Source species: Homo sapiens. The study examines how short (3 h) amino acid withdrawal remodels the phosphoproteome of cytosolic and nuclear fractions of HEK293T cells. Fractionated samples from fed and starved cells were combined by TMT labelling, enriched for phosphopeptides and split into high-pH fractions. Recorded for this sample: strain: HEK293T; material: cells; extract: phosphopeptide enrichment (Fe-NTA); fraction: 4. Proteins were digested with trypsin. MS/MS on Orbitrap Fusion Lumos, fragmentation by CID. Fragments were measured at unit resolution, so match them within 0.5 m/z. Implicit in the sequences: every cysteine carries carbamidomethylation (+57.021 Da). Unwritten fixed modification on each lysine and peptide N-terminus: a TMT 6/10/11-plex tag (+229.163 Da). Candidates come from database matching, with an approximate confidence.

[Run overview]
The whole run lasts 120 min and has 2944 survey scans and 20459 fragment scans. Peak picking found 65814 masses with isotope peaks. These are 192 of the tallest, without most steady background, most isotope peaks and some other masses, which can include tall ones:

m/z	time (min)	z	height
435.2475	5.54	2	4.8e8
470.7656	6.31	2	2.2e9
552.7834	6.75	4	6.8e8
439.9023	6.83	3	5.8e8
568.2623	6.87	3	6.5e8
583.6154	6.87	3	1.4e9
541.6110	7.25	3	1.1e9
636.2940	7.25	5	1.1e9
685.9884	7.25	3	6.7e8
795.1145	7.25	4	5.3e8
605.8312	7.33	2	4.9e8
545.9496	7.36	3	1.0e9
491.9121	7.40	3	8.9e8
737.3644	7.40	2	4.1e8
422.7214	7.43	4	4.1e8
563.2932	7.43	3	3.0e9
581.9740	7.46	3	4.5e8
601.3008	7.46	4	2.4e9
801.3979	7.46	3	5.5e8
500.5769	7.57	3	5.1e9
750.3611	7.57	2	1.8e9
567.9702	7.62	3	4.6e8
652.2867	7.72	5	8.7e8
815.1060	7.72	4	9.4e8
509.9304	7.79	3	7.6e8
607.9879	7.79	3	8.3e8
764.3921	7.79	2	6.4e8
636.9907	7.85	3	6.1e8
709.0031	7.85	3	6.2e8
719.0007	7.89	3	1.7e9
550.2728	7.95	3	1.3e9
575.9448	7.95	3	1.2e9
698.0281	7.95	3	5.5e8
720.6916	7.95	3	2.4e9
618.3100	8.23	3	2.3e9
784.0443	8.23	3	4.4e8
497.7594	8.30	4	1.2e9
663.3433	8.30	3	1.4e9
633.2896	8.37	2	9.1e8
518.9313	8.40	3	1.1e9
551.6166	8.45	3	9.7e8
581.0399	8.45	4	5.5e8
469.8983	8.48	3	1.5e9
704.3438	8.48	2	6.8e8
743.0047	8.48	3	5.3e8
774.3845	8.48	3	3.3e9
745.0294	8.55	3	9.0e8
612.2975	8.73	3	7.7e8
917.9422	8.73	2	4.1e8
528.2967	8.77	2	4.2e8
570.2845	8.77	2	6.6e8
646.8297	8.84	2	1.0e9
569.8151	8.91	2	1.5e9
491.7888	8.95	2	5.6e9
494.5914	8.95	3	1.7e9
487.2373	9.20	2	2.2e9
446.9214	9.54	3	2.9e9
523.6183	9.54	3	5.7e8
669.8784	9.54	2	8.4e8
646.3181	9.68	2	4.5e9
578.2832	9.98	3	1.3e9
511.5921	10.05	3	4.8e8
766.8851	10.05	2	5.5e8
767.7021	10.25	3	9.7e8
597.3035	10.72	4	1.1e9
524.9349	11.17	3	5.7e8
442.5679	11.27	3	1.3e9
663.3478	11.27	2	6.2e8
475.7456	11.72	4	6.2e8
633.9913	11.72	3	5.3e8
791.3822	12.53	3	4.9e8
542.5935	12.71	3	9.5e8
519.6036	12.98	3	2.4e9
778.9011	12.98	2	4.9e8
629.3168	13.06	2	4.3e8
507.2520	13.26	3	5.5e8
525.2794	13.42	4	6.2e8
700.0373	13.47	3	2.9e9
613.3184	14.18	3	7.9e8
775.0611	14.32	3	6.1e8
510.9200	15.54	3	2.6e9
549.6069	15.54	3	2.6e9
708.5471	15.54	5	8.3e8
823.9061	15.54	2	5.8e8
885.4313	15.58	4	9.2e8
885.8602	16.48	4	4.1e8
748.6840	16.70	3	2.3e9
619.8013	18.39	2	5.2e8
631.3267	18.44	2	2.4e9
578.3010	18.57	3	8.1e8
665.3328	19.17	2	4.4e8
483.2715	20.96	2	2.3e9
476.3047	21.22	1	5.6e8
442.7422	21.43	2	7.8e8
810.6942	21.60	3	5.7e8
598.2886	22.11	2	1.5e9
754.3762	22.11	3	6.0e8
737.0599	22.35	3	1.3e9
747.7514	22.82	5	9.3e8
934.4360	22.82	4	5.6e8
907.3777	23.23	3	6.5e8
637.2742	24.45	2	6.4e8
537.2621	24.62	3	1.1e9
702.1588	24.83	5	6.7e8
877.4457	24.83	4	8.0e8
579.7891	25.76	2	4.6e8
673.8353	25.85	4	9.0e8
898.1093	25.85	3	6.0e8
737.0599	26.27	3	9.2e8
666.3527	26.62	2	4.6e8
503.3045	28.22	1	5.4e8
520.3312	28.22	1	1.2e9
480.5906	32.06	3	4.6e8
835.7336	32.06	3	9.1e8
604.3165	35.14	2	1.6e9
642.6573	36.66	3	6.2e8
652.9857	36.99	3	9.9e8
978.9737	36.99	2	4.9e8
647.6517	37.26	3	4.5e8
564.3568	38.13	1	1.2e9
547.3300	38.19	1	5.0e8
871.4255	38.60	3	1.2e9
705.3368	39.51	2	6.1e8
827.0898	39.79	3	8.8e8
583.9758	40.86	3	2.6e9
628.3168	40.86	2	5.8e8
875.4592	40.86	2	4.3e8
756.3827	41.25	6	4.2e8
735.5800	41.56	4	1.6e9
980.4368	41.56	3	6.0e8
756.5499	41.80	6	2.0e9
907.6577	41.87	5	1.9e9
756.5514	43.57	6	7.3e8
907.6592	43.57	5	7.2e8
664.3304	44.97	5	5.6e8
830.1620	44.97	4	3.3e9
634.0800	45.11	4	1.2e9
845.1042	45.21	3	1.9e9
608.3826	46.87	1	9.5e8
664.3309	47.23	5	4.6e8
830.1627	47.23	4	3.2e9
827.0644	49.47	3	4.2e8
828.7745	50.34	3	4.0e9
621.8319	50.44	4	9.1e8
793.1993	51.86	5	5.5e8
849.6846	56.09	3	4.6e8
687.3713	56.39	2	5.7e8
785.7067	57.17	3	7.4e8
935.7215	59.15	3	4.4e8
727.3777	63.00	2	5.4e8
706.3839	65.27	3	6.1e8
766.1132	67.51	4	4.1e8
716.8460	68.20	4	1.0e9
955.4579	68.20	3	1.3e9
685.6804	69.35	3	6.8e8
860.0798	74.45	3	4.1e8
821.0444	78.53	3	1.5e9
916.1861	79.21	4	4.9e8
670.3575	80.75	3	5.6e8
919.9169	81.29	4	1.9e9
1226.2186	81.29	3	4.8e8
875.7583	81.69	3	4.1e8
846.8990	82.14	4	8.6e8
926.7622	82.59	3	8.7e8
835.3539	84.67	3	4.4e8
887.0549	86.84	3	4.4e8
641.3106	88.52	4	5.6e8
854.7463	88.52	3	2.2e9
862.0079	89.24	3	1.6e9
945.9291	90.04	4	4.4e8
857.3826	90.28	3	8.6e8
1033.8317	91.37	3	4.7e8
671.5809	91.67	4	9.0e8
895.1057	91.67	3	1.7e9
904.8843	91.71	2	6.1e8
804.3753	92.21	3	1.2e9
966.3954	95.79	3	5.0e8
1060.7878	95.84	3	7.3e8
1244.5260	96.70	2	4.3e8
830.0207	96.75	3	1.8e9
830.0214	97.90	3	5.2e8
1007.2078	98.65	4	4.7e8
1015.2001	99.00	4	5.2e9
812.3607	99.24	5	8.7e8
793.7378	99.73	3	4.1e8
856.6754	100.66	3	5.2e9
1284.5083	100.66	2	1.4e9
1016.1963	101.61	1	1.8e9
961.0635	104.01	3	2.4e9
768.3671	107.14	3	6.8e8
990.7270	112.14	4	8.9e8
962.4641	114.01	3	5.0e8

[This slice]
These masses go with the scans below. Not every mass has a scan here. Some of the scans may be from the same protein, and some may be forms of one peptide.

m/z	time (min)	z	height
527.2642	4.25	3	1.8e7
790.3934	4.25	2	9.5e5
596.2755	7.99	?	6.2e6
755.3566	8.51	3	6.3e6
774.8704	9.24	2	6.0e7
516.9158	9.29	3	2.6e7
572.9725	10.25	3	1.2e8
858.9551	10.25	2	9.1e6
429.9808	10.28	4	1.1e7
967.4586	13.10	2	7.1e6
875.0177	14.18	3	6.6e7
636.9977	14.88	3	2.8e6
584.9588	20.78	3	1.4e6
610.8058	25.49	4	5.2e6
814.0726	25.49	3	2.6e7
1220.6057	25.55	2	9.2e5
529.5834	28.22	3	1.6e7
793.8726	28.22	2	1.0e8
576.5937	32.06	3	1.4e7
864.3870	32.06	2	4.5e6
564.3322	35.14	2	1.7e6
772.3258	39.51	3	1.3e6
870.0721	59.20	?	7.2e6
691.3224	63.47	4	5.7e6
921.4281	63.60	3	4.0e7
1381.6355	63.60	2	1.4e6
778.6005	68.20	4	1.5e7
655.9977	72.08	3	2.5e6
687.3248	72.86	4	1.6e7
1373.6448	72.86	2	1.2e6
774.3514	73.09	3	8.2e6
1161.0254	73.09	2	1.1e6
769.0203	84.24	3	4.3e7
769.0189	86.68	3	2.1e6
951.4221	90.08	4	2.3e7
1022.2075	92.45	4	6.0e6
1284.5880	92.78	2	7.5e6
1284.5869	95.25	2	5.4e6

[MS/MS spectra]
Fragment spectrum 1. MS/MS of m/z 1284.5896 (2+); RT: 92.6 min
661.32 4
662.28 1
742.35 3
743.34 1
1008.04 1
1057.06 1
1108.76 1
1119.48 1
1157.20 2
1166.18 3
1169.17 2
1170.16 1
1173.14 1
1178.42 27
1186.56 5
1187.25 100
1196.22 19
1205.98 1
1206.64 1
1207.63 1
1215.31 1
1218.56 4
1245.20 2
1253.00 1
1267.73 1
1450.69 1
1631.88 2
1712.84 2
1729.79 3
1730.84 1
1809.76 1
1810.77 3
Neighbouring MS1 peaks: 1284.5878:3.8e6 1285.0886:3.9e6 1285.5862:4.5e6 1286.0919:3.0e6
Best match: ELSNS(ph)PLRENSFGS(ph)PLEFR (about even, 55%); or ELS(ph)NSPLRENSFGS(ph)PLEFR (less likely, 15%); or ELSNS(ph)PLRENS(ph)FGSPLEFR (less likely, 10%)
Positional isomers that this scan does not fully resolve.
Protein: Serine/arginine repetitive matrix protein 2 (SRRM2, Q9UQ35)
Fragment assignments, assuming the first: 661.32 -> y(5), 662.28 -> y(5) 13C, 742.35 -> b(5)-H3PO4, 743.34 -> b(5)-H3PO4 13C, 1108.76 -> b(8)-H3PO4, 1178.42 -> a(8), 1809.76 -> b(14)-H3PO4

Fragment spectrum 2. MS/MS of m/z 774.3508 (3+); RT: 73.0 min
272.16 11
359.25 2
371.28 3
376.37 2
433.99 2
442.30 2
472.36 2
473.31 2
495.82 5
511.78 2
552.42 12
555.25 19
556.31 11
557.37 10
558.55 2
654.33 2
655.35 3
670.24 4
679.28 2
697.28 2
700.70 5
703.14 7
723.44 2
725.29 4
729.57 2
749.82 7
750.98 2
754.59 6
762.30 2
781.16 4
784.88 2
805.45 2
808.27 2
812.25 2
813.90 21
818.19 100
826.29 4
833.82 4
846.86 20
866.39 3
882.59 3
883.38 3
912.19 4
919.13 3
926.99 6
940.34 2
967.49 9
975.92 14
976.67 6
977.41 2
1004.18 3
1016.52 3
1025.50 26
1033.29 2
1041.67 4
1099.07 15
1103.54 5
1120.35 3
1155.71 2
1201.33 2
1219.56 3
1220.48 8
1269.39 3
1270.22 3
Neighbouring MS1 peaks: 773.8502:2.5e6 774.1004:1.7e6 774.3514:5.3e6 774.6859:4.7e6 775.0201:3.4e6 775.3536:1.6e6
Best match: AGM(ox)S(ph)SNQSISS(ph)PVLDAVPR (less likely, 30%); or AGM(ox)SSNQS(ph)ISS(ph)PVLDAVPR (less likely, 30%); or AGM(ox)SS(ph)NQSISS(ph)PVLDAVPR (less likely, 25%)
Positional isomers that this scan does not fully resolve.
Protein: Serine/arginine repetitive matrix protein 2 (SRRM2, Q9UQ35)
Fragment assignments, assuming the first: 272.16 -> y(2), 371.28 -> y(3), 442.30 -> y(4), 511.78 -> y(10)-H3PO4++, 552.42 -> b(9)-H3PO4++ or y(10)-NH3++, 654.33 -> b(4)-H2O, 670.24 -> y(6), 826.29 -> b(13)++, 833.82 -> b(14)-H3PO4++, 866.39 -> y(8), 926.99 -> b(16)-H3PO4++, 975.92 -> b(16)++

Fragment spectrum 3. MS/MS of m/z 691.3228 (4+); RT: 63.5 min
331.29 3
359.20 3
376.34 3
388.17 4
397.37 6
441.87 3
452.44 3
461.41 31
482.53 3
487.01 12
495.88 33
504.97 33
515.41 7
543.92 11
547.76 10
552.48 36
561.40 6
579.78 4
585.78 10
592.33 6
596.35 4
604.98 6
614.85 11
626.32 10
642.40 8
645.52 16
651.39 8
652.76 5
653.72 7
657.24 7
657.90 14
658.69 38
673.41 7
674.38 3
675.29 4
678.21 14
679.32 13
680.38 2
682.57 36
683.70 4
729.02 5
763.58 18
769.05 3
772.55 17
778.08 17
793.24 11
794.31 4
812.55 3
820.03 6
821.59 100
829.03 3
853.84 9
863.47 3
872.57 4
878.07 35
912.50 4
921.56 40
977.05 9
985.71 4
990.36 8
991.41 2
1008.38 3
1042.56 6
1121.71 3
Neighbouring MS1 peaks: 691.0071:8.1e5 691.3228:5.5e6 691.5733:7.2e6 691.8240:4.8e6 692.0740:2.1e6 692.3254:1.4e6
Best match: AGM(ox)SSNQSISS(ph)PVLDAVPRT(ph)PSR (more likely than not, 80%); or AGM(ox)SSNQSISS(ph)PVLDAVPRTPS(ph)R (less likely, 10%)
Positional isomers that this scan does not fully resolve.
Protein: Serine/arginine repetitive matrix protein 2 (SRRM2, Q9UQ35)
Fragment assignments, assuming the first: 359.20 -> y(3), 461.41 -> b(7)++, 487.01 -> b(3)-H2O, 504.97 -> b(3), 547.76 -> y(14)+++ or y(10)-H3PO4++, 585.78 -> y(15)+++, 592.33 -> b(4), 614.85 -> y(16)+++, 645.52 -> y(12)-H3PO4++ or y(11)++, 678.21 -> y(5)-H2O, 772.55 -> y(14)-H3PO4++, 778.08 -> y(13)++, 793.24 -> y(6) or b(6), 821.59 -> y(14)++ or y(22)+++, 829.03 -> y(15)-H3PO4++, 872.57 -> y(16)-H3PO4++, 878.07 -> y(15)++, 921.56 -> y(16)++, 990.36 -> b(8)-H2O, 1008.38 -> b(8), 1042.56 -> y(18)++

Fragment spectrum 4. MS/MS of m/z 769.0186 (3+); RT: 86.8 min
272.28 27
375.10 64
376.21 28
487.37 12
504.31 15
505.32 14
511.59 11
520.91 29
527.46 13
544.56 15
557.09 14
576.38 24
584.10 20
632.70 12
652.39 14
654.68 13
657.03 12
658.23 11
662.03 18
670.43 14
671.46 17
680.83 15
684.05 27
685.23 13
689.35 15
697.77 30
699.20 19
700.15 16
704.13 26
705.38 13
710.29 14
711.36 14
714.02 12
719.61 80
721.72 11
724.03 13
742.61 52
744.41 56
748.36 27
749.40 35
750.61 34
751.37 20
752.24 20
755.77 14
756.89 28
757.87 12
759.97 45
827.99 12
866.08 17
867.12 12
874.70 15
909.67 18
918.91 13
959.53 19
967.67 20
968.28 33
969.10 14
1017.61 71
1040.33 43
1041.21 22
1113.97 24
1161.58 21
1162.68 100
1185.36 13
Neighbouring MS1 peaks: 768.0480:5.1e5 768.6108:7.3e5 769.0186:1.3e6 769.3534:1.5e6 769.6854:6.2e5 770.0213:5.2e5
Best match: AGMSS(ph)NQSISS(ph)PVLDAVPR (less likely, 30%); or AGMSSNQS(ph)ISS(ph)PVLDAVPR (less likely, 25%); or AGMS(ph)SNQSISS(ph)PVLDAVPR (less likely, 10%); or AGMSS(ph)NQS(ph)ISSPVLDAVPR (less likely, 5%)
Positional isomers that this scan does not fully resolve.
Protein: Serine/arginine repetitive matrix protein 2 (SRRM2, Q9UQ35), if the peptide is right
Fragment assignments, assuming the first: 272.28 -> y(2), 544.56 -> b(9)-H3PO4++, 576.38 -> b(4), 670.43 -> y(6), 671.46 -> b(11)-H3PO4++, 759.97 -> b(12)-H2O++, 918.91 -> b(16)-H3PO4++, 1017.61 -> b(17)++, 1185.36 -> b(9)

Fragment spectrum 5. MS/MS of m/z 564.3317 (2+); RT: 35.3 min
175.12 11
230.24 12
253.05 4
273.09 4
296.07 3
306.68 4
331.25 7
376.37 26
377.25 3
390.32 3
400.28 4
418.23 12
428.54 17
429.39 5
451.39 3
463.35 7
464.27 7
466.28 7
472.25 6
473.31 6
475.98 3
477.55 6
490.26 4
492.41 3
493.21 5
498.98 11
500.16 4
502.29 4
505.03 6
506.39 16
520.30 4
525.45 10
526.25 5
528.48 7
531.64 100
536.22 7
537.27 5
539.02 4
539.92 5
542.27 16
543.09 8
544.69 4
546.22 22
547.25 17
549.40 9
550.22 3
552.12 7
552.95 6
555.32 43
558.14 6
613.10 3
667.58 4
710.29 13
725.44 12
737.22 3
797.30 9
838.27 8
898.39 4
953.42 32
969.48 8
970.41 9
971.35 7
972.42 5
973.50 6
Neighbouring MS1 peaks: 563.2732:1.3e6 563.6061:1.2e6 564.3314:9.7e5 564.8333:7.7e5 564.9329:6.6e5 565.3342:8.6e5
Best match: TSPPLLDR (highly likely, 85%)
Protein: Serine/arginine repetitive matrix protein 2 (SRRM2, Q9UQ35)
Fragment assignments: 175.12 -> y(1), 273.09 -> y(2)-NH3, 331.25 -> b(1), 418.23 -> b(2), 555.32 -> precursor-H2O++, 710.29 -> y(6), 725.44 -> b(5), 797.30 -> y(7), 838.27 -> b(6), 953.42 -> b(7)

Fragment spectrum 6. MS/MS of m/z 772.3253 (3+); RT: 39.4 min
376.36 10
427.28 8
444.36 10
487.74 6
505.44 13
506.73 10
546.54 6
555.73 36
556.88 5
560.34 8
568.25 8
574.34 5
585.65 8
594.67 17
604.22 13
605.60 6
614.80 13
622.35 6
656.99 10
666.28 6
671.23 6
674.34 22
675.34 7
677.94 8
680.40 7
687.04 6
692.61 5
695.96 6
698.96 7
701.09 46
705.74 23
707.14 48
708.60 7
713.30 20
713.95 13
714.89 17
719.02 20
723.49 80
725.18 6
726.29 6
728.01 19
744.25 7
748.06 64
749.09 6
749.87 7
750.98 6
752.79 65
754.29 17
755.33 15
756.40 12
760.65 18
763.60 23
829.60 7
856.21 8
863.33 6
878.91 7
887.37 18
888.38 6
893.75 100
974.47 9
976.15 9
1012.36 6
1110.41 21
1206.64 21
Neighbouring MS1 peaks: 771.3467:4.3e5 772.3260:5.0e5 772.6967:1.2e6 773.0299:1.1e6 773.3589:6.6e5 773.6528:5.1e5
Best match: SS(ph)GHS(ph)S(ph)SELSPDAVEK (less likely, 25%); or SSGHS(ph)S(ph)S(ph)ELSPDAVEK (less likely, 20%); or SS(ph)GHS(ph)SS(ph)ELSPDAVEK (less likely, 15%); or SS(ph)GHSS(ph)S(ph)ELSPDAVEK (less likely, 10%)
Positional isomers that this scan does not fully resolve.
Protein: Serine/arginine repetitive matrix protein 2 (SRRM2, Q9UQ35), if the peptide is right
Fragment assignments, assuming the first: 376.36 -> y(1), 444.36 -> y(6)++, 487.74 -> y(7)++, 505.44 -> y(2), 506.73 -> b(6)++, 604.22 -> y(3), 614.80 -> b(8)++, 622.35 -> b(9)-H3PO4++, 671.23 -> b(9)++, 687.04 -> y(11)-H3PO4++, 705.74 -> b(10)-H2O++, 714.89 -> b(10)++, 754.29 -> b(11)-H2O++, 763.60 -> b(11)++, 856.21 -> b(13)++, 887.37 -> y(6), 888.38 -> y(6) 13C, 974.47 -> y(7), 1012.36 -> b(6)

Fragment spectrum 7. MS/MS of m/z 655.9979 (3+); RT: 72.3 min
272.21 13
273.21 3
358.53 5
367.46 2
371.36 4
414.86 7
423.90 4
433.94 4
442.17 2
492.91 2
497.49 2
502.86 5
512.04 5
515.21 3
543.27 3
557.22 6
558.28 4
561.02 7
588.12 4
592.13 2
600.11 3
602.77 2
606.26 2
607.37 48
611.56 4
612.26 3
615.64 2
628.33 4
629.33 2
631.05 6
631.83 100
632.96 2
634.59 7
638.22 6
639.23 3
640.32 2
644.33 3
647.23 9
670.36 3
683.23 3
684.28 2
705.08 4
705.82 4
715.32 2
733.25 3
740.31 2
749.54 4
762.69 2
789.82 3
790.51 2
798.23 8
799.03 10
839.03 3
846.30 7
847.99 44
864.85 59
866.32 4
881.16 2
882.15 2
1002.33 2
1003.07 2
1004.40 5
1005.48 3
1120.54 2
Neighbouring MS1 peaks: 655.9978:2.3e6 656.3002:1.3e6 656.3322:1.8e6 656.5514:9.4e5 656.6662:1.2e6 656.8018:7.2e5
Best match: SSNQSISS(ph)PVLDAVPR (more likely than not, 75%); or SSNQSIS(ph)SPVLDAVPR (less likely, 10%)
Positional isomers that this scan does not fully resolve.
Protein: Serine/arginine repetitive matrix protein 2 (SRRM2, Q9UQ35)
Fragment assignments, assuming the first: 272.21 -> y(2), 442.17 -> y(4), 557.22 -> y(5), 628.33 -> b(4)-H2O, 629.33 -> b(4)-H2O 13C, 670.36 -> y(6), 715.32 -> b(5)-H2O, 733.25 -> b(5), 749.54 -> b(13)-H3PO4++, 799.03 -> b(14)-H3PO4++, 846.30 -> b(6), 847.99 -> b(14)++, 866.32 -> y(8), 1002.33 -> b(8)-H3PO4, 1120.54 -> y(10)

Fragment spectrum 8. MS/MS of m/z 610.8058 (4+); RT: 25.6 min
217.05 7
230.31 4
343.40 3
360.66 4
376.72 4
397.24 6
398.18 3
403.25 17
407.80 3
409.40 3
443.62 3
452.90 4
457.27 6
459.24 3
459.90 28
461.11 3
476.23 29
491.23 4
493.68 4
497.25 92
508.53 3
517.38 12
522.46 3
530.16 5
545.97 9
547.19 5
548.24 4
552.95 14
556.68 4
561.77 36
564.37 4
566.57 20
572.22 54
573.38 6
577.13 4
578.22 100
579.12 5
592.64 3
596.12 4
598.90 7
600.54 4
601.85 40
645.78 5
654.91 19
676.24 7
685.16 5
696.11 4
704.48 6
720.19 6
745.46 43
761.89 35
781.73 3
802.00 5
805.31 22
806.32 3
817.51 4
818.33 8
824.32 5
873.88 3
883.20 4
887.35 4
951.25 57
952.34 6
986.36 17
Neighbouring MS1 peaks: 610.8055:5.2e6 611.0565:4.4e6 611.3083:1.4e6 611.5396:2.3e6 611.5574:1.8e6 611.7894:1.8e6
Best match: SGSSQELDVKPSAS(ph)PQER (highly likely, 95%)
Protein: Serine/arginine repetitive matrix protein 2 (SRRM2, Q9UQ35)
Fragment assignments: 403.25 -> b(6)++, 459.90 -> b(7)++, 476.23 -> y(8)++, 517.38 -> b(8)++, 530.16 -> b(4)-H2O, 545.97 -> y(12)+++, 566.57 -> b(9)++, 654.91 -> y(9)++, 676.24 -> b(5), 696.11 -> y(5), 704.48 -> y(10)++, 745.46 -> b(10)++, 761.89 -> y(11)++, 805.31 -> b(6), 806.32 -> b(6) 13C, 818.33 -> y(12)++, 951.25 -> y(8), 952.34 -> y(8) 13C

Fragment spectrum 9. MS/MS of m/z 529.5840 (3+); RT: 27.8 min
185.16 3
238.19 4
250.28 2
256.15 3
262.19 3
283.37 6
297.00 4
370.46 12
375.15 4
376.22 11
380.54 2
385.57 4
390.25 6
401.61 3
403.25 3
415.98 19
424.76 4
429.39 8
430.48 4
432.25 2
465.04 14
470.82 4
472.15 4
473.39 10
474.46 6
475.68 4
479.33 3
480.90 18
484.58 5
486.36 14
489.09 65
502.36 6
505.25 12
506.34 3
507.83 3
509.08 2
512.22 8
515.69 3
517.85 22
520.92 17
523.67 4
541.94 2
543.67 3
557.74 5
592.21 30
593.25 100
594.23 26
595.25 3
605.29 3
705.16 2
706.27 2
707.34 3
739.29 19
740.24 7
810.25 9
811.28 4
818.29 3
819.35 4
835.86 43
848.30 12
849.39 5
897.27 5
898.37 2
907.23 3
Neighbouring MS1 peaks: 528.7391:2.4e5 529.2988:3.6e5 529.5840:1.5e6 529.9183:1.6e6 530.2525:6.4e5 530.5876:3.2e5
Best match: S(ph)PVPSAFSDQSR (highly likely, 95%)
Protein: Serine/arginine repetitive matrix protein 2 (SRRM2, Q9UQ35)
Fragment assignments: 262.19 -> y(2), 370.46 -> y(6)++, 376.22 -> b(6)-H3PO4++, 390.25 -> y(3), 415.98 -> b(6)-H2O++, 505.25 -> y(4), 506.34 -> y(4) 13C, 592.21 -> y(5), 593.25 -> b(3), 594.23 -> b(3) 13C, 739.29 -> y(6), 740.24 -> y(6) 13C, 810.25 -> y(7), 811.28 -> y(7) 13C, 848.30 -> b(6), 849.39 -> b(6) 13C

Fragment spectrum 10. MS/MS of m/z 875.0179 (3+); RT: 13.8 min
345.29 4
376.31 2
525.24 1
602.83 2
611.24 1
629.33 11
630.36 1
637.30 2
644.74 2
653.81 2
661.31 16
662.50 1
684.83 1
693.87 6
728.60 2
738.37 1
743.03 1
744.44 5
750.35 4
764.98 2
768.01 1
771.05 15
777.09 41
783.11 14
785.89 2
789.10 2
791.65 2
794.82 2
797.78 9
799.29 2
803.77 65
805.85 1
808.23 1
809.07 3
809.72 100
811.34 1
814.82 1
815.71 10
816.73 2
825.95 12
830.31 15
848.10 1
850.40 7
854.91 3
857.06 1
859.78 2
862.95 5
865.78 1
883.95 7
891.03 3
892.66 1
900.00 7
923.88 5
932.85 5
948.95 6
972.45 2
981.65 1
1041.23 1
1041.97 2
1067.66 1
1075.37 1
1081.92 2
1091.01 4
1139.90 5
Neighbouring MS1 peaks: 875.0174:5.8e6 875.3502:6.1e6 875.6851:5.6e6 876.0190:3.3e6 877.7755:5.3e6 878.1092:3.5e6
Best match: DGSGT(ph)PS(ph)RHSLS(ph)GSS(ph)PGMK (less likely, 30%); or DGSGT(ph)PSRHS(ph)LS(ph)GSS(ph)PGMK (less likely, 25%); or DGS(ph)GTPSRHS(ph)LS(ph)GSS(ph)PGMK (less likely, 10%); or DGS(ph)GTPS(ph)RHSLS(ph)GSS(ph)PGMK (less likely, 10%)
Positional isomers that this scan does not fully resolve.
Protein: Serine/arginine repetitive matrix protein 2 (SRRM2, Q9UQ35), if the peptide is right
Fragment assignments, assuming the first: 345.29 -> b(1), 376.31 -> y(1), 629.33 -> b(5)-H3PO4, 630.36 -> b(5)-H3PO4 13C, 661.31 -> y(4) or y(10)-H2O++, 693.87 -> b(11)-H3PO4++, 777.09 -> b(12)-H3PO4++, 854.91 -> b(13)++, 900.00 -> y(14)-H3PO4++, 932.85 -> b(15)-H3PO4++, 948.95 -> y(14)++, 1091.01 -> y(18)-H3PO4++, 1139.90 -> y(18)++

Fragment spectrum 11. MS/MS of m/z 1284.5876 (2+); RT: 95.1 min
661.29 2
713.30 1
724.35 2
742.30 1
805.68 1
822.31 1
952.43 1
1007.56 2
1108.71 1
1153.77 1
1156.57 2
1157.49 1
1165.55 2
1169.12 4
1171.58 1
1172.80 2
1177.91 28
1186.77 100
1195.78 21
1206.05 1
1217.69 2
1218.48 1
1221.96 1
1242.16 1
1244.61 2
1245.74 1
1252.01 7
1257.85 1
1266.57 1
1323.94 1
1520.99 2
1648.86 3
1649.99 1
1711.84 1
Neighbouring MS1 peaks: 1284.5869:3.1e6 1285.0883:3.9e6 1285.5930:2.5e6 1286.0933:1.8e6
Best match: ELS(ph)NS(ph)PLRENSFGSPLEFR (less likely, 35%); or ELSNS(ph)PLRENS(ph)FGSPLEFR (less likely, 20%); or ELSNS(ph)PLRENSFGS(ph)PLEFR (less likely, 20%); or ELS(ph)NSPLRENS(ph)FGSPLEFR (less likely, 10%)
Positional isomers that this scan does not fully resolve.
Protein: Serine/arginine repetitive matrix protein 2 (SRRM2, Q9UQ35)
Fragment assignments, assuming the first: 822.31 -> b(5)-H3PO4, 1648.86 -> y(14), 1649.99 -> y(14) 13C

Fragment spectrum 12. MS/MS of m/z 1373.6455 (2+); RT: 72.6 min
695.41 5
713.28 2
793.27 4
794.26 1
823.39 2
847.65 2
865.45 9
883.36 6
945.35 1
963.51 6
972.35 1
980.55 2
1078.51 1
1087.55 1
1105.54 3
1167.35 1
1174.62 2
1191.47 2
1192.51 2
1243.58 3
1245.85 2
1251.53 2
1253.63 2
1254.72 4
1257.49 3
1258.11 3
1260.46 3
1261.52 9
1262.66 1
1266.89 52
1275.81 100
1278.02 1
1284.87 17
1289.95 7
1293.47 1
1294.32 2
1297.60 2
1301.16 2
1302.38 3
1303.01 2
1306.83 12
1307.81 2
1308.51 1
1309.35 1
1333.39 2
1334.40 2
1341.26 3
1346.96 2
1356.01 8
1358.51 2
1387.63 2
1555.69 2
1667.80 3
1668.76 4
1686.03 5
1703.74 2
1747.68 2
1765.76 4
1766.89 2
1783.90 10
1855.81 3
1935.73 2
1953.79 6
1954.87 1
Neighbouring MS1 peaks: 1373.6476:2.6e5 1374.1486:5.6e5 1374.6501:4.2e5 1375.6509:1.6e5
Best match: AGMSSNQSISS(ph)PVLDAVPRT(ph)PSR (about even, 50%); or AGMSSNQSISS(ph)PVLDAVPRTPS(ph)R (less likely, 25%)
Positional isomers that this scan does not fully resolve.
Protein: Serine/arginine repetitive matrix protein 2 (SRRM2, Q9UQ35), if the peptide is right
Fragment assignments, assuming the first: 695.41 -> y(6)-H3PO4, 793.27 -> y(6), 865.45 -> y(8)-H3PO4, 963.51 -> y(8), 980.55 -> y(9)-H3PO4, 1105.54 -> b(9), 1261.52 -> b(11)-H3PO4, 1262.66 -> b(11)-H3PO4 13C, 1289.95 -> y(12)-H3PO4, 1555.69 -> b(13), 1668.76 -> b(14), 1686.03 -> b(15)-H3PO4, 1765.76 -> b(15)-H2O, 1783.90 -> b(15), 1855.81 -> b(17)-H3PO4, 1935.73 -> b(17)-H2O, 1953.79 -> b(17), 1954.87 -> b(17) 13C

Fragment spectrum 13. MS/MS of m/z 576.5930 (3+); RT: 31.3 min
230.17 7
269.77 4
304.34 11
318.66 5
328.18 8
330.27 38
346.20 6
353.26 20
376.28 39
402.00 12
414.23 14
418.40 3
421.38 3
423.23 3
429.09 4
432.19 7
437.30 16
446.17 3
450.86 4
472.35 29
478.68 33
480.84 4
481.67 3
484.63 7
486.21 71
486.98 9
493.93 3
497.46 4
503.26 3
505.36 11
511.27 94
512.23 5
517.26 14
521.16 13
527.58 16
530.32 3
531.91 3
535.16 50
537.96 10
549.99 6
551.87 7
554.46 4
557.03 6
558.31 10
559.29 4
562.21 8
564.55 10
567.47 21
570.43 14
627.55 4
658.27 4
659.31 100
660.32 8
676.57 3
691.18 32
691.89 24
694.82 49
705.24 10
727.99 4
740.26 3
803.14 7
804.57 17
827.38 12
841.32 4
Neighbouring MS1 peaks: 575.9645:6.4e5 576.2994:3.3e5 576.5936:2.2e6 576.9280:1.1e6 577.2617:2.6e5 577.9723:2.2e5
Best match: S(ph)RT(ph)S(ph)PAPWK (almost certain, 98%)
Protein: Serine/arginine repetitive matrix protein 2 (SRRM2, Q9UQ35)
Fragment assignments: 318.66 -> b(3)-H3PO4++, 330.27 -> y(3)++, 376.28 -> y(1), 402.00 -> b(4)-H3PO4++, 414.23 -> y(5)++, 450.86 -> b(5)-H3PO4++, 486.21 -> b(6)-H3PO4++, 562.21 -> y(2), 659.31 -> y(3), 660.32 -> y(3) 13C, 803.14 -> b(4)-H3PO4, 827.38 -> y(5)

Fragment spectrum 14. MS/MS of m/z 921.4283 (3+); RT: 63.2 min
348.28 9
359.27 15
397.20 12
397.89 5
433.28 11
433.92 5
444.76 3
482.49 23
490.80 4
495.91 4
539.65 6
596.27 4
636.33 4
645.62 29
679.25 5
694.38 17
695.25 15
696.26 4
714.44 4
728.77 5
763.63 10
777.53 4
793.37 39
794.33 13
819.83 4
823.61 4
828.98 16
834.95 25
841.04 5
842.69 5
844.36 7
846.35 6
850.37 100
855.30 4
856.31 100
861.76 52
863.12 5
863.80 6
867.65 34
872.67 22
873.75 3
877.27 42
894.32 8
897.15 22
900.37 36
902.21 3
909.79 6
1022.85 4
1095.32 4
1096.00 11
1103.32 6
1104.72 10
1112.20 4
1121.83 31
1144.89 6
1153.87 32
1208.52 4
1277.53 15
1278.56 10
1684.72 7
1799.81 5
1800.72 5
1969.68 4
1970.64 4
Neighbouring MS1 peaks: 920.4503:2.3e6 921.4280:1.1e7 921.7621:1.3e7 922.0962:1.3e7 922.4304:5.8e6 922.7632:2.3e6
Best match: AGM(ox)SSNQSISS(ph)PVLDAVPRT(ph)PSR (highly likely, 90%); or AGM(ox)SSNQSISS(ph)PVLDAVPRTPS(ph)R (less likely, 10%)
Positional isomers that this scan does not fully resolve.
Protein: Serine/arginine repetitive matrix protein 2 (SRRM2, Q9UQ35)
Fragment assignments, assuming the first: 348.28 -> y(6)-H3PO4++, 359.27 -> y(3), 397.20 -> y(6)++ or b(6)++, 433.28 -> y(8)-H3PO4++, 482.49 -> y(8)++, 490.80 -> y(9)-H3PO4++, 645.62 -> y(12)-H3PO4++ or y(11)++, 694.38 -> y(12)++, 777.53 -> b(13)-H2O++, 793.37 -> y(6) or b(6), 828.98 -> y(15)-H3PO4++, 872.67 -> y(16)-H3PO4++, 900.37 -> b(15)++, 1104.72 -> b(9)-NH3, 1112.20 -> b(19)++, 1121.83 -> b(9), 1153.87 -> b(20)-H3PO4++, 1208.52 -> b(10), 1277.53 -> b(11)-H3PO4, 1278.56 -> b(11)-H3PO4 13C, 1684.72 -> b(14), 1799.81 -> b(15), 1800.72 -> b(15) 13C

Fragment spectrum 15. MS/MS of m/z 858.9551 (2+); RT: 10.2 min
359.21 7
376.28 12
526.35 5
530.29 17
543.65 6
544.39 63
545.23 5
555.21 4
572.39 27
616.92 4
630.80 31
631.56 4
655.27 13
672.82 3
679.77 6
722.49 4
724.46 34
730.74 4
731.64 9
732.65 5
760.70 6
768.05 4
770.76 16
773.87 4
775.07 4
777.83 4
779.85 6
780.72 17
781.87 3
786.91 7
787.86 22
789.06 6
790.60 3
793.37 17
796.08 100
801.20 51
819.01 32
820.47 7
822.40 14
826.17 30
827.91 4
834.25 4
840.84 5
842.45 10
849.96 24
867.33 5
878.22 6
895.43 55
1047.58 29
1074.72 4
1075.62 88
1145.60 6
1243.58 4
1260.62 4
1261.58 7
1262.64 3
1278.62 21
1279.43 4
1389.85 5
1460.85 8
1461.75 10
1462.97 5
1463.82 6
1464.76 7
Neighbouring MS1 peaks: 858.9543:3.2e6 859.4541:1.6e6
Best match: EGRPPEPT(ph)PAK (almost certain, 99%)
Protein: Serine/arginine repetitive matrix protein 2 (SRRM2, Q9UQ35)
Fragment assignments: 376.28 -> y(1), 526.35 -> y(3)-H2O, 544.39 -> y(3) or a(3), 555.21 -> b(3)-NH3, 572.39 -> b(3), 630.80 -> y(10)-H3PO4++, 724.46 -> y(5)-H3PO4, 822.40 -> y(5), 849.96 -> precursor-H2O++, 895.43 -> b(6), 1047.58 -> y(8)-H3PO4, 1075.62 -> b(8)-H3PO4, 1243.58 -> b(10)-H3PO4, 1260.62 -> y(10)-H3PO4

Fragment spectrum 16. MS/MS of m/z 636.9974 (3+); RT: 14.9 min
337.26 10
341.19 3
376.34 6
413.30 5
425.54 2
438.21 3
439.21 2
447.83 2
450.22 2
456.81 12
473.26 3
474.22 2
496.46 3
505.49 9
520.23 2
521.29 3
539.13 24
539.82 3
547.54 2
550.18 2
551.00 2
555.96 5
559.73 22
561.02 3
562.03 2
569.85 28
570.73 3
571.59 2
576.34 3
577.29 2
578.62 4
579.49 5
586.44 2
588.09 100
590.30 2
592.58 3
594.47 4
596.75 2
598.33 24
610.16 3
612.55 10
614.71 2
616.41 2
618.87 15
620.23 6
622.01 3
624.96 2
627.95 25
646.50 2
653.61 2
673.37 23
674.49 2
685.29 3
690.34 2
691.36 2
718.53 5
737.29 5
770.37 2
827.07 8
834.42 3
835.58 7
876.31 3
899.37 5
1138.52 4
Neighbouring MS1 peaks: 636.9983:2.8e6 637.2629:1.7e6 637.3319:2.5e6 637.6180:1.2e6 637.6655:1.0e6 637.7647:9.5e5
Best match: RS(ph)PSVSSPEPAEK (about even, 40%); or RSPSVS(ph)SPEPAEK (less likely, 30%); or RSPSVSS(ph)PEPAEK (less likely, 20%); or RSPS(ph)VSSPEPAEK (less likely, 10%)
Positional isomers that this scan does not fully resolve.
Protein: Serine/arginine repetitive matrix protein 2 (SRRM2, Q9UQ35)
Fragment assignments, assuming the first: 337.26 -> y(4)++, 376.34 -> y(1), 413.30 -> b(6)-H3PO4++, 456.81 -> b(7)-H3PO4++, 505.49 -> b(8)-H3PO4++ or y(2), 569.85 -> b(9)-H3PO4++, 576.34 -> y(3), 618.87 -> b(9)++, 673.37 -> y(4), 674.49 -> y(4) 13C, 718.53 -> b(12)-H3PO4++, 737.29 -> b(4), 899.37 -> y(6), 1138.52 -> b(9)-H3PO4

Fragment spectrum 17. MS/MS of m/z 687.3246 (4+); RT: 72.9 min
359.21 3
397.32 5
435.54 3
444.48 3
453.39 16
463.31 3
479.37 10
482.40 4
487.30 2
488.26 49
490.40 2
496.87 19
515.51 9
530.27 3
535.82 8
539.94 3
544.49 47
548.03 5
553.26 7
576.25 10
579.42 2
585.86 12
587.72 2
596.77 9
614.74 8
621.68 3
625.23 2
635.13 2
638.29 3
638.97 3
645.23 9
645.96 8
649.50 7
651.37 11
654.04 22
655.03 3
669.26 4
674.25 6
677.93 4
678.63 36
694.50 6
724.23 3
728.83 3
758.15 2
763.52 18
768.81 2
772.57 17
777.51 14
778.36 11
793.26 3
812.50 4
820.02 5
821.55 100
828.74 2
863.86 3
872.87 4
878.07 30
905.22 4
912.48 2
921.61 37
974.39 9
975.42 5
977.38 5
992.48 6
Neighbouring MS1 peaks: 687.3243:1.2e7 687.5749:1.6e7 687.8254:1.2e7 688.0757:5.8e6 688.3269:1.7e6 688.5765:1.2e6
Best match: AGMSSNQSISS(ph)PVLDAVPRT(ph)PSR (about even, 50%); or AGMSSNQSIS(ph)SPVLDAVPRT(ph)PSR (less likely, 35%); or AGMSSNQSISS(ph)PVLDAVPRTPS(ph)R (less likely, 10%); or AGMSSNQSIS(ph)SPVLDAVPRTPS(ph)R (less likely, 5%)
Positional isomers that this scan does not fully resolve.
Protein: Serine/arginine repetitive matrix protein 2 (SRRM2, Q9UQ35)
Fragment assignments, assuming the first: 359.21 -> y(3), 453.39 -> b(7)++, 496.87 -> b(8)++, 576.25 -> b(4), 585.86 -> y(15)+++, 614.74 -> y(16)+++, 645.23 -> b(5)-H2O or y(12)-H3PO4++, 645.96 -> y(11)++, 694.50 -> y(12)++, 772.57 -> y(14)-H3PO4++, 777.51 -> b(6), 793.26 -> y(6), 821.55 -> y(14)++, 878.07 -> y(15)++, 921.61 -> y(16)++, 974.39 -> b(8)-H2O, 992.48 -> b(8)

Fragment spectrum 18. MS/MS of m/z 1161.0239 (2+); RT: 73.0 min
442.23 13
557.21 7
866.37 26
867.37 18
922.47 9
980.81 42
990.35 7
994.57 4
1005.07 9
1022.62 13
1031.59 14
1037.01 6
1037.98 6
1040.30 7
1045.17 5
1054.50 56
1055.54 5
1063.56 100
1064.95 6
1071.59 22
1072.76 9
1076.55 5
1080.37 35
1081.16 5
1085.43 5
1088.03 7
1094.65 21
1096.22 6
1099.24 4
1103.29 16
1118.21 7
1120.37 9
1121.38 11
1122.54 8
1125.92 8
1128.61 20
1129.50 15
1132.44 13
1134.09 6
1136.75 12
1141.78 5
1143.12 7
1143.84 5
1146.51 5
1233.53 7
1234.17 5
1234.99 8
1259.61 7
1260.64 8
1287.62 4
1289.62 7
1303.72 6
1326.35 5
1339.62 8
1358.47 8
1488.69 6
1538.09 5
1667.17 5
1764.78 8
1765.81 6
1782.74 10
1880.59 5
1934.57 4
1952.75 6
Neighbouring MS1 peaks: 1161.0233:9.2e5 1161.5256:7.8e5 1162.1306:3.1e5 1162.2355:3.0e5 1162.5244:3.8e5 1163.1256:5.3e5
Best match: AGM(ox)S(ph)SNQSISS(ph)PVLDAVPR (less likely, 35%); or AGM(ox)SS(ph)NQSISS(ph)PVLDAVPR (less likely, 35%); or AGM(ox)SSNQS(ph)ISS(ph)PVLDAVPR (less likely, 5%); or AGM(ox)S(ph)SNQSIS(ph)SPVLDAVPR (less likely, 5%)
Positional isomers that this scan does not fully resolve.
Protein: Serine/arginine repetitive matrix protein 2 (SRRM2, Q9UQ35), if the peptide is right
Fragment assignments, assuming the first: 442.23 -> y(4), 557.21 -> y(5), 866.37 -> y(8), 867.37 -> y(8) 13C, 990.35 -> b(8)-H3PO4, 1022.62 -> y(10)-H3PO4, 1103.29 -> b(9)-H3PO4 or y(10)-NH3, 1120.37 -> y(10), 1233.53 -> y(11), 1764.78 -> b(14), 1765.81 -> b(14) 13C

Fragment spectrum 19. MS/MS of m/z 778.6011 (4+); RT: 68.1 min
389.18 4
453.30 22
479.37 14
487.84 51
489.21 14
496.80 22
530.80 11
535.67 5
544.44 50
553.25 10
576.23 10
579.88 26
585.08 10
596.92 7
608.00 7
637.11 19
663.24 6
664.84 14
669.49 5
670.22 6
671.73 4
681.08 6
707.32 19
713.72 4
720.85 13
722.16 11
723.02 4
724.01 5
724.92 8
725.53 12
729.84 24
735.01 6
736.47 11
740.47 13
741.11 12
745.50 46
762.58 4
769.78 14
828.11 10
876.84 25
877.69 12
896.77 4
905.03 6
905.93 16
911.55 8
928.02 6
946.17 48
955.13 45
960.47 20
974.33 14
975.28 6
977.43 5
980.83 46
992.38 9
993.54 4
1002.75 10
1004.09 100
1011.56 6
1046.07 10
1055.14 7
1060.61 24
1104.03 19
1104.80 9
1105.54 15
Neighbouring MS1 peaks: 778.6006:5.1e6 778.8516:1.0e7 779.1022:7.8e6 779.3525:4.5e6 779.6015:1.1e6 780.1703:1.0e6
Best match: AGMSSNQSISS(ph)PVLDAVPRT(ph)PS(ph)RER (highly likely, 95%)
Protein: Serine/arginine repetitive matrix protein 2 (SRRM2, Q9UQ35)
Fragment assignments: 453.30 -> y(6)++ or b(7)++, 489.21 -> b(3), 576.23 -> b(4), 579.88 -> y(8)++, 585.08 -> y(14)+++, 663.24 -> b(5), 664.84 -> y(10)++, 707.32 -> y(5)-NH3 or y(17)+++, 729.84 -> y(12)-H3PO4++ or b(13)-H3PO4++, 828.11 -> y(14)-H3PO4++ or y(13)++, 876.84 -> y(14)++, 911.55 -> y(15)-H3PO4++, 928.02 -> b(16)++, 955.13 -> y(16)-H3PO4++, 960.47 -> y(15)++, 992.38 -> b(8), 993.54 -> b(8) 13C, 1004.09 -> y(16)++, 1011.56 -> y(17)-H3PO4++, 1060.61 -> y(17)++ or y(8)-H3PO4, 1104.03 -> y(18)++ or b(19)++, 1105.54 -> b(9)

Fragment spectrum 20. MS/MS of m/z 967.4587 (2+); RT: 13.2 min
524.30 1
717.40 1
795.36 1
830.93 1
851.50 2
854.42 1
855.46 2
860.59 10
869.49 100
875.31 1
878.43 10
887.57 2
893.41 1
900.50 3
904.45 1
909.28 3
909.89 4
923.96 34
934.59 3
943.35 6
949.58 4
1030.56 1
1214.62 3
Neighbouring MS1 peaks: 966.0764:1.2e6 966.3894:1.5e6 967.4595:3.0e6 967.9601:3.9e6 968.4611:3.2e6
Best match: S(ph)RS(ph)PSSPELNNK (more likely than not, 75%); or SRS(ph)PS(ph)SPELNNK (less likely, 10%)
Positional isomers that this scan does not fully resolve.
Protein: Serine/arginine repetitive matrix protein 2 (SRRM2, Q9UQ35)
Fragment assignments, assuming the first: 717.40 -> y(4), 893.41 -> b(6)-H3PO4, 1214.62 -> y(9)

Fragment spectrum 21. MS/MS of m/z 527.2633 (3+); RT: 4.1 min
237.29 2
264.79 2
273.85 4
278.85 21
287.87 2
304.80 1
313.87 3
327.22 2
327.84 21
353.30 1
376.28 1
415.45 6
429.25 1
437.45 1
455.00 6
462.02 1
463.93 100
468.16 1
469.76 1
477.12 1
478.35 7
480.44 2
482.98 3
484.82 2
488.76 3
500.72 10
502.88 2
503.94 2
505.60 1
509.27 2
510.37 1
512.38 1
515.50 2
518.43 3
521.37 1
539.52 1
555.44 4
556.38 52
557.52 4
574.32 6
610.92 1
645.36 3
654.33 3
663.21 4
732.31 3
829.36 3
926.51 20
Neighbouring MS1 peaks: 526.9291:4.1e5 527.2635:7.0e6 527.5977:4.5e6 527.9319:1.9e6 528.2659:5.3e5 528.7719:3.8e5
Best match: SRT(ph)PPSAPSQSR (highly likely, 85%); or S(ph)RTPPSAPSQSR (less likely, 10%)
Positional isomers that this scan does not fully resolve.
Protein: Serine/arginine repetitive matrix protein 2 (SRRM2, Q9UQ35)
Fragment assignments, assuming the first: 278.85 -> b(3)-H3PO4++, 327.22 -> b(4)-H3PO4++, 327.84 -> b(3)++, 415.45 -> y(8)++, 463.93 -> y(9)++, 556.38 -> b(3)-H3PO4, 557.52 -> b(3)-H3PO4 13C, 574.32 -> y(5), 645.36 -> y(6), 732.31 -> y(7), 829.36 -> y(8), 926.51 -> y(9)

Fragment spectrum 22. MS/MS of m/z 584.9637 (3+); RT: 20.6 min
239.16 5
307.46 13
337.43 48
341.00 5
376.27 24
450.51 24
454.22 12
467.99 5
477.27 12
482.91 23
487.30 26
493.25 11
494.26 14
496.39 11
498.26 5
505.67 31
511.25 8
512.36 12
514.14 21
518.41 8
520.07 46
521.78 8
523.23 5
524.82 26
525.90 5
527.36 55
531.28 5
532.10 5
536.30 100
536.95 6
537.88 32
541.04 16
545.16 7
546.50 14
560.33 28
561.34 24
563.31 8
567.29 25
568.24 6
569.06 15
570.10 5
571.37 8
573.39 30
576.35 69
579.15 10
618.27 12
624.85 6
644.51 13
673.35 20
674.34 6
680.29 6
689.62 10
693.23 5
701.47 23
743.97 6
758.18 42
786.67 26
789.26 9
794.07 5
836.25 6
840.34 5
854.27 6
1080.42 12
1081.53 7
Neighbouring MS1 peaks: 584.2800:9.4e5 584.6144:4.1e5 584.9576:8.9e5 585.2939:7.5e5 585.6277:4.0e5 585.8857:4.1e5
Best match: S(ph)PSVSSPEPAEK (about even, 60%); or SPS(ph)VSSPEPAEK (less likely, 30%)
Positional isomers that this scan does not fully resolve.
Protein: Serine/arginine repetitive matrix protein 2 (SRRM2, Q9UQ35)
Fragment assignments, assuming the first: 337.43 -> y(4)++, 376.27 -> y(1), 450.51 -> y(6)++, 487.30 -> y(2)-H2O, 494.26 -> b(2), 541.04 -> b(8)++, 563.31 -> b(3)-H2O, 576.35 -> y(3), 579.15 -> precursor-H2O+++, 624.85 -> b(10)++, 673.35 -> y(4), 674.34 -> y(4) 13C, 680.29 -> b(4), 689.62 -> b(11)++, 854.27 -> b(6), 1080.42 -> b(8), 1081.53 -> b(8) 13C

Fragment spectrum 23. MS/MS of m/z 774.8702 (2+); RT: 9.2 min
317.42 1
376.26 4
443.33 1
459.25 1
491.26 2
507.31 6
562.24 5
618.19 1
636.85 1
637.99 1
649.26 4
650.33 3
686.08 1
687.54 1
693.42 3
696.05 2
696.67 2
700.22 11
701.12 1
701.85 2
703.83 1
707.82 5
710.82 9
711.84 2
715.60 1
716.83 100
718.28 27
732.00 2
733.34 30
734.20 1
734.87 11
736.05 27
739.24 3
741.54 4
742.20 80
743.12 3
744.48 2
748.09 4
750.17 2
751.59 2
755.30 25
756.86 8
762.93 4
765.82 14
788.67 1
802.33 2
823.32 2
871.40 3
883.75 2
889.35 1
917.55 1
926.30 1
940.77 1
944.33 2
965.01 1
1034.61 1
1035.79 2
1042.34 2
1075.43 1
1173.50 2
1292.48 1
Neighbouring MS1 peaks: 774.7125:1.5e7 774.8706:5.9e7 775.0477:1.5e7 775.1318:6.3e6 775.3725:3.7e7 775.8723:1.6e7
Best match: SSSASS(ph)PEMK (almost certain, 98%)
Protein: Serine/arginine repetitive matrix protein 2 (SRRM2, Q9UQ35)
Fragment assignments: 507.31 -> y(2), 562.24 -> b(4), 649.26 -> b(5), 718.28 -> b(6)-H3PO4, 733.34 -> y(4), 734.20 -> y(4) 13C, 765.82 -> precursor-H2O++, 802.33 -> y(5)-H3PO4, 1075.43 -> b(9)-H3PO4

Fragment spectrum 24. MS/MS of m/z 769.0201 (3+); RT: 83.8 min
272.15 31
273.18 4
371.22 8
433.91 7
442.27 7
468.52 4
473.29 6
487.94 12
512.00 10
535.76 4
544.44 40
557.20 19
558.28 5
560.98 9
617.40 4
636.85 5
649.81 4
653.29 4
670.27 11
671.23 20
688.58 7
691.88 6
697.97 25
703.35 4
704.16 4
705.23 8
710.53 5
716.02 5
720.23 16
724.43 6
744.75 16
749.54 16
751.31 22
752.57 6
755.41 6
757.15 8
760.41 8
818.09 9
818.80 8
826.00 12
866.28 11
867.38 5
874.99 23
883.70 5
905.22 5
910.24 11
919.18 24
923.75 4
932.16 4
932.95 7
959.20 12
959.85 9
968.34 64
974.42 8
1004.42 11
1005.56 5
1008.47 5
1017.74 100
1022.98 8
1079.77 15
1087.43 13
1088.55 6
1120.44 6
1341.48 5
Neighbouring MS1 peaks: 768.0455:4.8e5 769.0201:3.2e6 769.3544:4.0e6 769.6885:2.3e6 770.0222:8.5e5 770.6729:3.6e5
Best match: AGMSSNQS(ph)ISS(ph)PVLDAVPR (more likely than not, 70%); or AGMS(ph)SNQSISS(ph)PVLDAVPR (less likely, 10%); or AGMSS(ph)NQSISS(ph)PVLDAVPR (less likely, 10%)
Positional isomers that this scan does not fully resolve.
Protein: Serine/arginine repetitive matrix protein 2 (SRRM2, Q9UQ35)
Fragment assignments, assuming the first: 272.15 -> y(2), 371.22 -> y(3), 433.91 -> y(8)++, 442.27 -> y(4), 468.52 -> y(9)-H3PO4++, 512.00 -> y(10)-H3PO4++, 544.44 -> b(9)-H3PO4++, 557.20 -> y(5), 560.98 -> y(10)++, 617.40 -> y(11)++, 636.85 -> b(10)++, 653.29 -> y(6)-NH3, 670.27 -> y(6), 671.23 -> b(11)-H3PO4++, 691.88 -> y(12)-H2O++, 716.02 -> y(13)-H3PO4++, 720.23 -> b(11)++ or b(12)-H3PO4++, 751.31 -> y(7)-H2O, 818.09 -> b(13)++, 826.00 -> b(14)-H3PO4++, 866.28 -> y(8), 867.38 -> y(8) 13C, 874.99 -> b(14)++, 905.22 -> b(7), 919.18 -> b(16)-H3PO4++, 968.34 -> b(16)++ or b(17)-H3PO4++, 974.42 -> y(17)++ or b(8)-H3PO4, 1008.47 -> b(17)-H2O++, 1017.74 -> b(17)++, 1087.43 -> b(9)-H3PO4, 1088.55 -> b(9)-H3PO4 13C, 1120.44 -> y(10), 1341.48 -> b(11)-H3PO4

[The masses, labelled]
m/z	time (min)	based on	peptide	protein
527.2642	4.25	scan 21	SRT(ph)PPSAPSQSR (site uncertain)	SRRM2
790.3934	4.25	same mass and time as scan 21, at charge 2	SRT(ph)PPSAPSQSR (site uncertain)	SRRM2
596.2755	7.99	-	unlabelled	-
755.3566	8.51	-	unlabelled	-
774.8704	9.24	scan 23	SSSASS(ph)PEMK	SRRM2
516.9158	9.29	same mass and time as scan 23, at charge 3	SSSASS(ph)PEMK	SRRM2
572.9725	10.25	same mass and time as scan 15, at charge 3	EGRPPEPT(ph)PAK	SRRM2
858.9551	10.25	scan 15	EGRPPEPT(ph)PAK	SRRM2
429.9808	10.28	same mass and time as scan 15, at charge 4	EGRPPEPT(ph)PAK	SRRM2
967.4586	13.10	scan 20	S(ph)RS(ph)PSSPELNNK (site uncertain)	SRRM2
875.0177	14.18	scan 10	DGSGT(ph)PS(ph)RHSLS(ph)GSS(ph)PGMK (only a guess)	SRRM2, if the peptide is right
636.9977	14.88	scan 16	RS(ph)PSVSSPEPAEK (site uncertain)	SRRM2
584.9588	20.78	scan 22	S(ph)PSVSSPEPAEK (site uncertain)	SRRM2
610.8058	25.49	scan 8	SGSSQELDVKPSAS(ph)PQER	SRRM2
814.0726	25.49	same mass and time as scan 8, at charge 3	SGSSQELDVKPSAS(ph)PQER	SRRM2
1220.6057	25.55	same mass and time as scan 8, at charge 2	SGSSQELDVKPSAS(ph)PQER	SRRM2
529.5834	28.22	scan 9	S(ph)PVPSAFSDQSR	SRRM2
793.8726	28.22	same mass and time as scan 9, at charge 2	S(ph)PVPSAFSDQSR	SRRM2
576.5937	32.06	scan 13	S(ph)RT(ph)S(ph)PAPWK	SRRM2
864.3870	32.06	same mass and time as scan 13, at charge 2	S(ph)RT(ph)S(ph)PAPWK	SRRM2
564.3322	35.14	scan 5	TSPPLLDR	SRRM2
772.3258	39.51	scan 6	SS(ph)GHS(ph)S(ph)SELSPDAVEK (only a guess)	SRRM2, if the peptide is right
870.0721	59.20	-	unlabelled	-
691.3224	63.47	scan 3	AGM(ox)SSNQSISS(ph)PVLDAVPRT(ph)PSR (site uncertain)	SRRM2
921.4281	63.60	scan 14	AGM(ox)SSNQSISS(ph)PVLDAVPRT(ph)PSR (site uncertain)	SRRM2
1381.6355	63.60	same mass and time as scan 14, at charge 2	AGM(ox)SSNQSISS(ph)PVLDAVPRT(ph)PSR (site uncertain)	SRRM2
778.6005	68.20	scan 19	AGMSSNQSISS(ph)PVLDAVPRT(ph)PS(ph)RER	SRRM2
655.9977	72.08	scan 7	SSNQSISS(ph)PVLDAVPR (site uncertain)	SRRM2
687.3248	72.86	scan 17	AGMSSNQSISS(ph)PVLDAVPRT(ph)PSR (site uncertain)	SRRM2
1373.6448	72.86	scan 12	AGMSSNQSISS(ph)PVLDAVPRT(ph)PSR (uncertain)	SRRM2, if the peptide is right
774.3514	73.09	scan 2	AGM(ox)S(ph)SNQSISS(ph)PVLDAVPR (site uncertain)	SRRM2
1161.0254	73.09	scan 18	AGM(ox)S(ph)SNQSISS(ph)PVLDAVPR (only a guess)	SRRM2, if the peptide is right
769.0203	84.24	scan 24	AGMSSNQS(ph)ISS(ph)PVLDAVPR (site uncertain)	SRRM2
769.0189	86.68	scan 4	AGMSS(ph)NQSISS(ph)PVLDAVPR (only a guess)	SRRM2, if the peptide is right
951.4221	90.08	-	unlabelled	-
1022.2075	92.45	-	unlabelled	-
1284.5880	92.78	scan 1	ELSNS(ph)PLRENSFGS(ph)PLEFR (site uncertain)	SRRM2
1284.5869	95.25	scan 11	ELS(ph)NS(ph)PLRENSFGSPLEFR (site uncertain)	SRRM2

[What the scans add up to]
- Scans 1, 2, 3, 5, 7, 8, 9, 11, 13, 14, 15, 16, 17, 19, 20, 21, 22, 23 and 24: 15 peptides of Serine/arginine repetitive matrix protein 2 (SRRM2, Q9UQ35). These scans cover residues 1316-1334, 1394-1428, 1497-1508, 1539-1556, 1726-1738, 1854-1862, 2397-2404, 2407-2418, 2449-2460 and 2592-2602 of its 2752 residues. Scans 4, 6, 10, 12 and 18 may belong here too.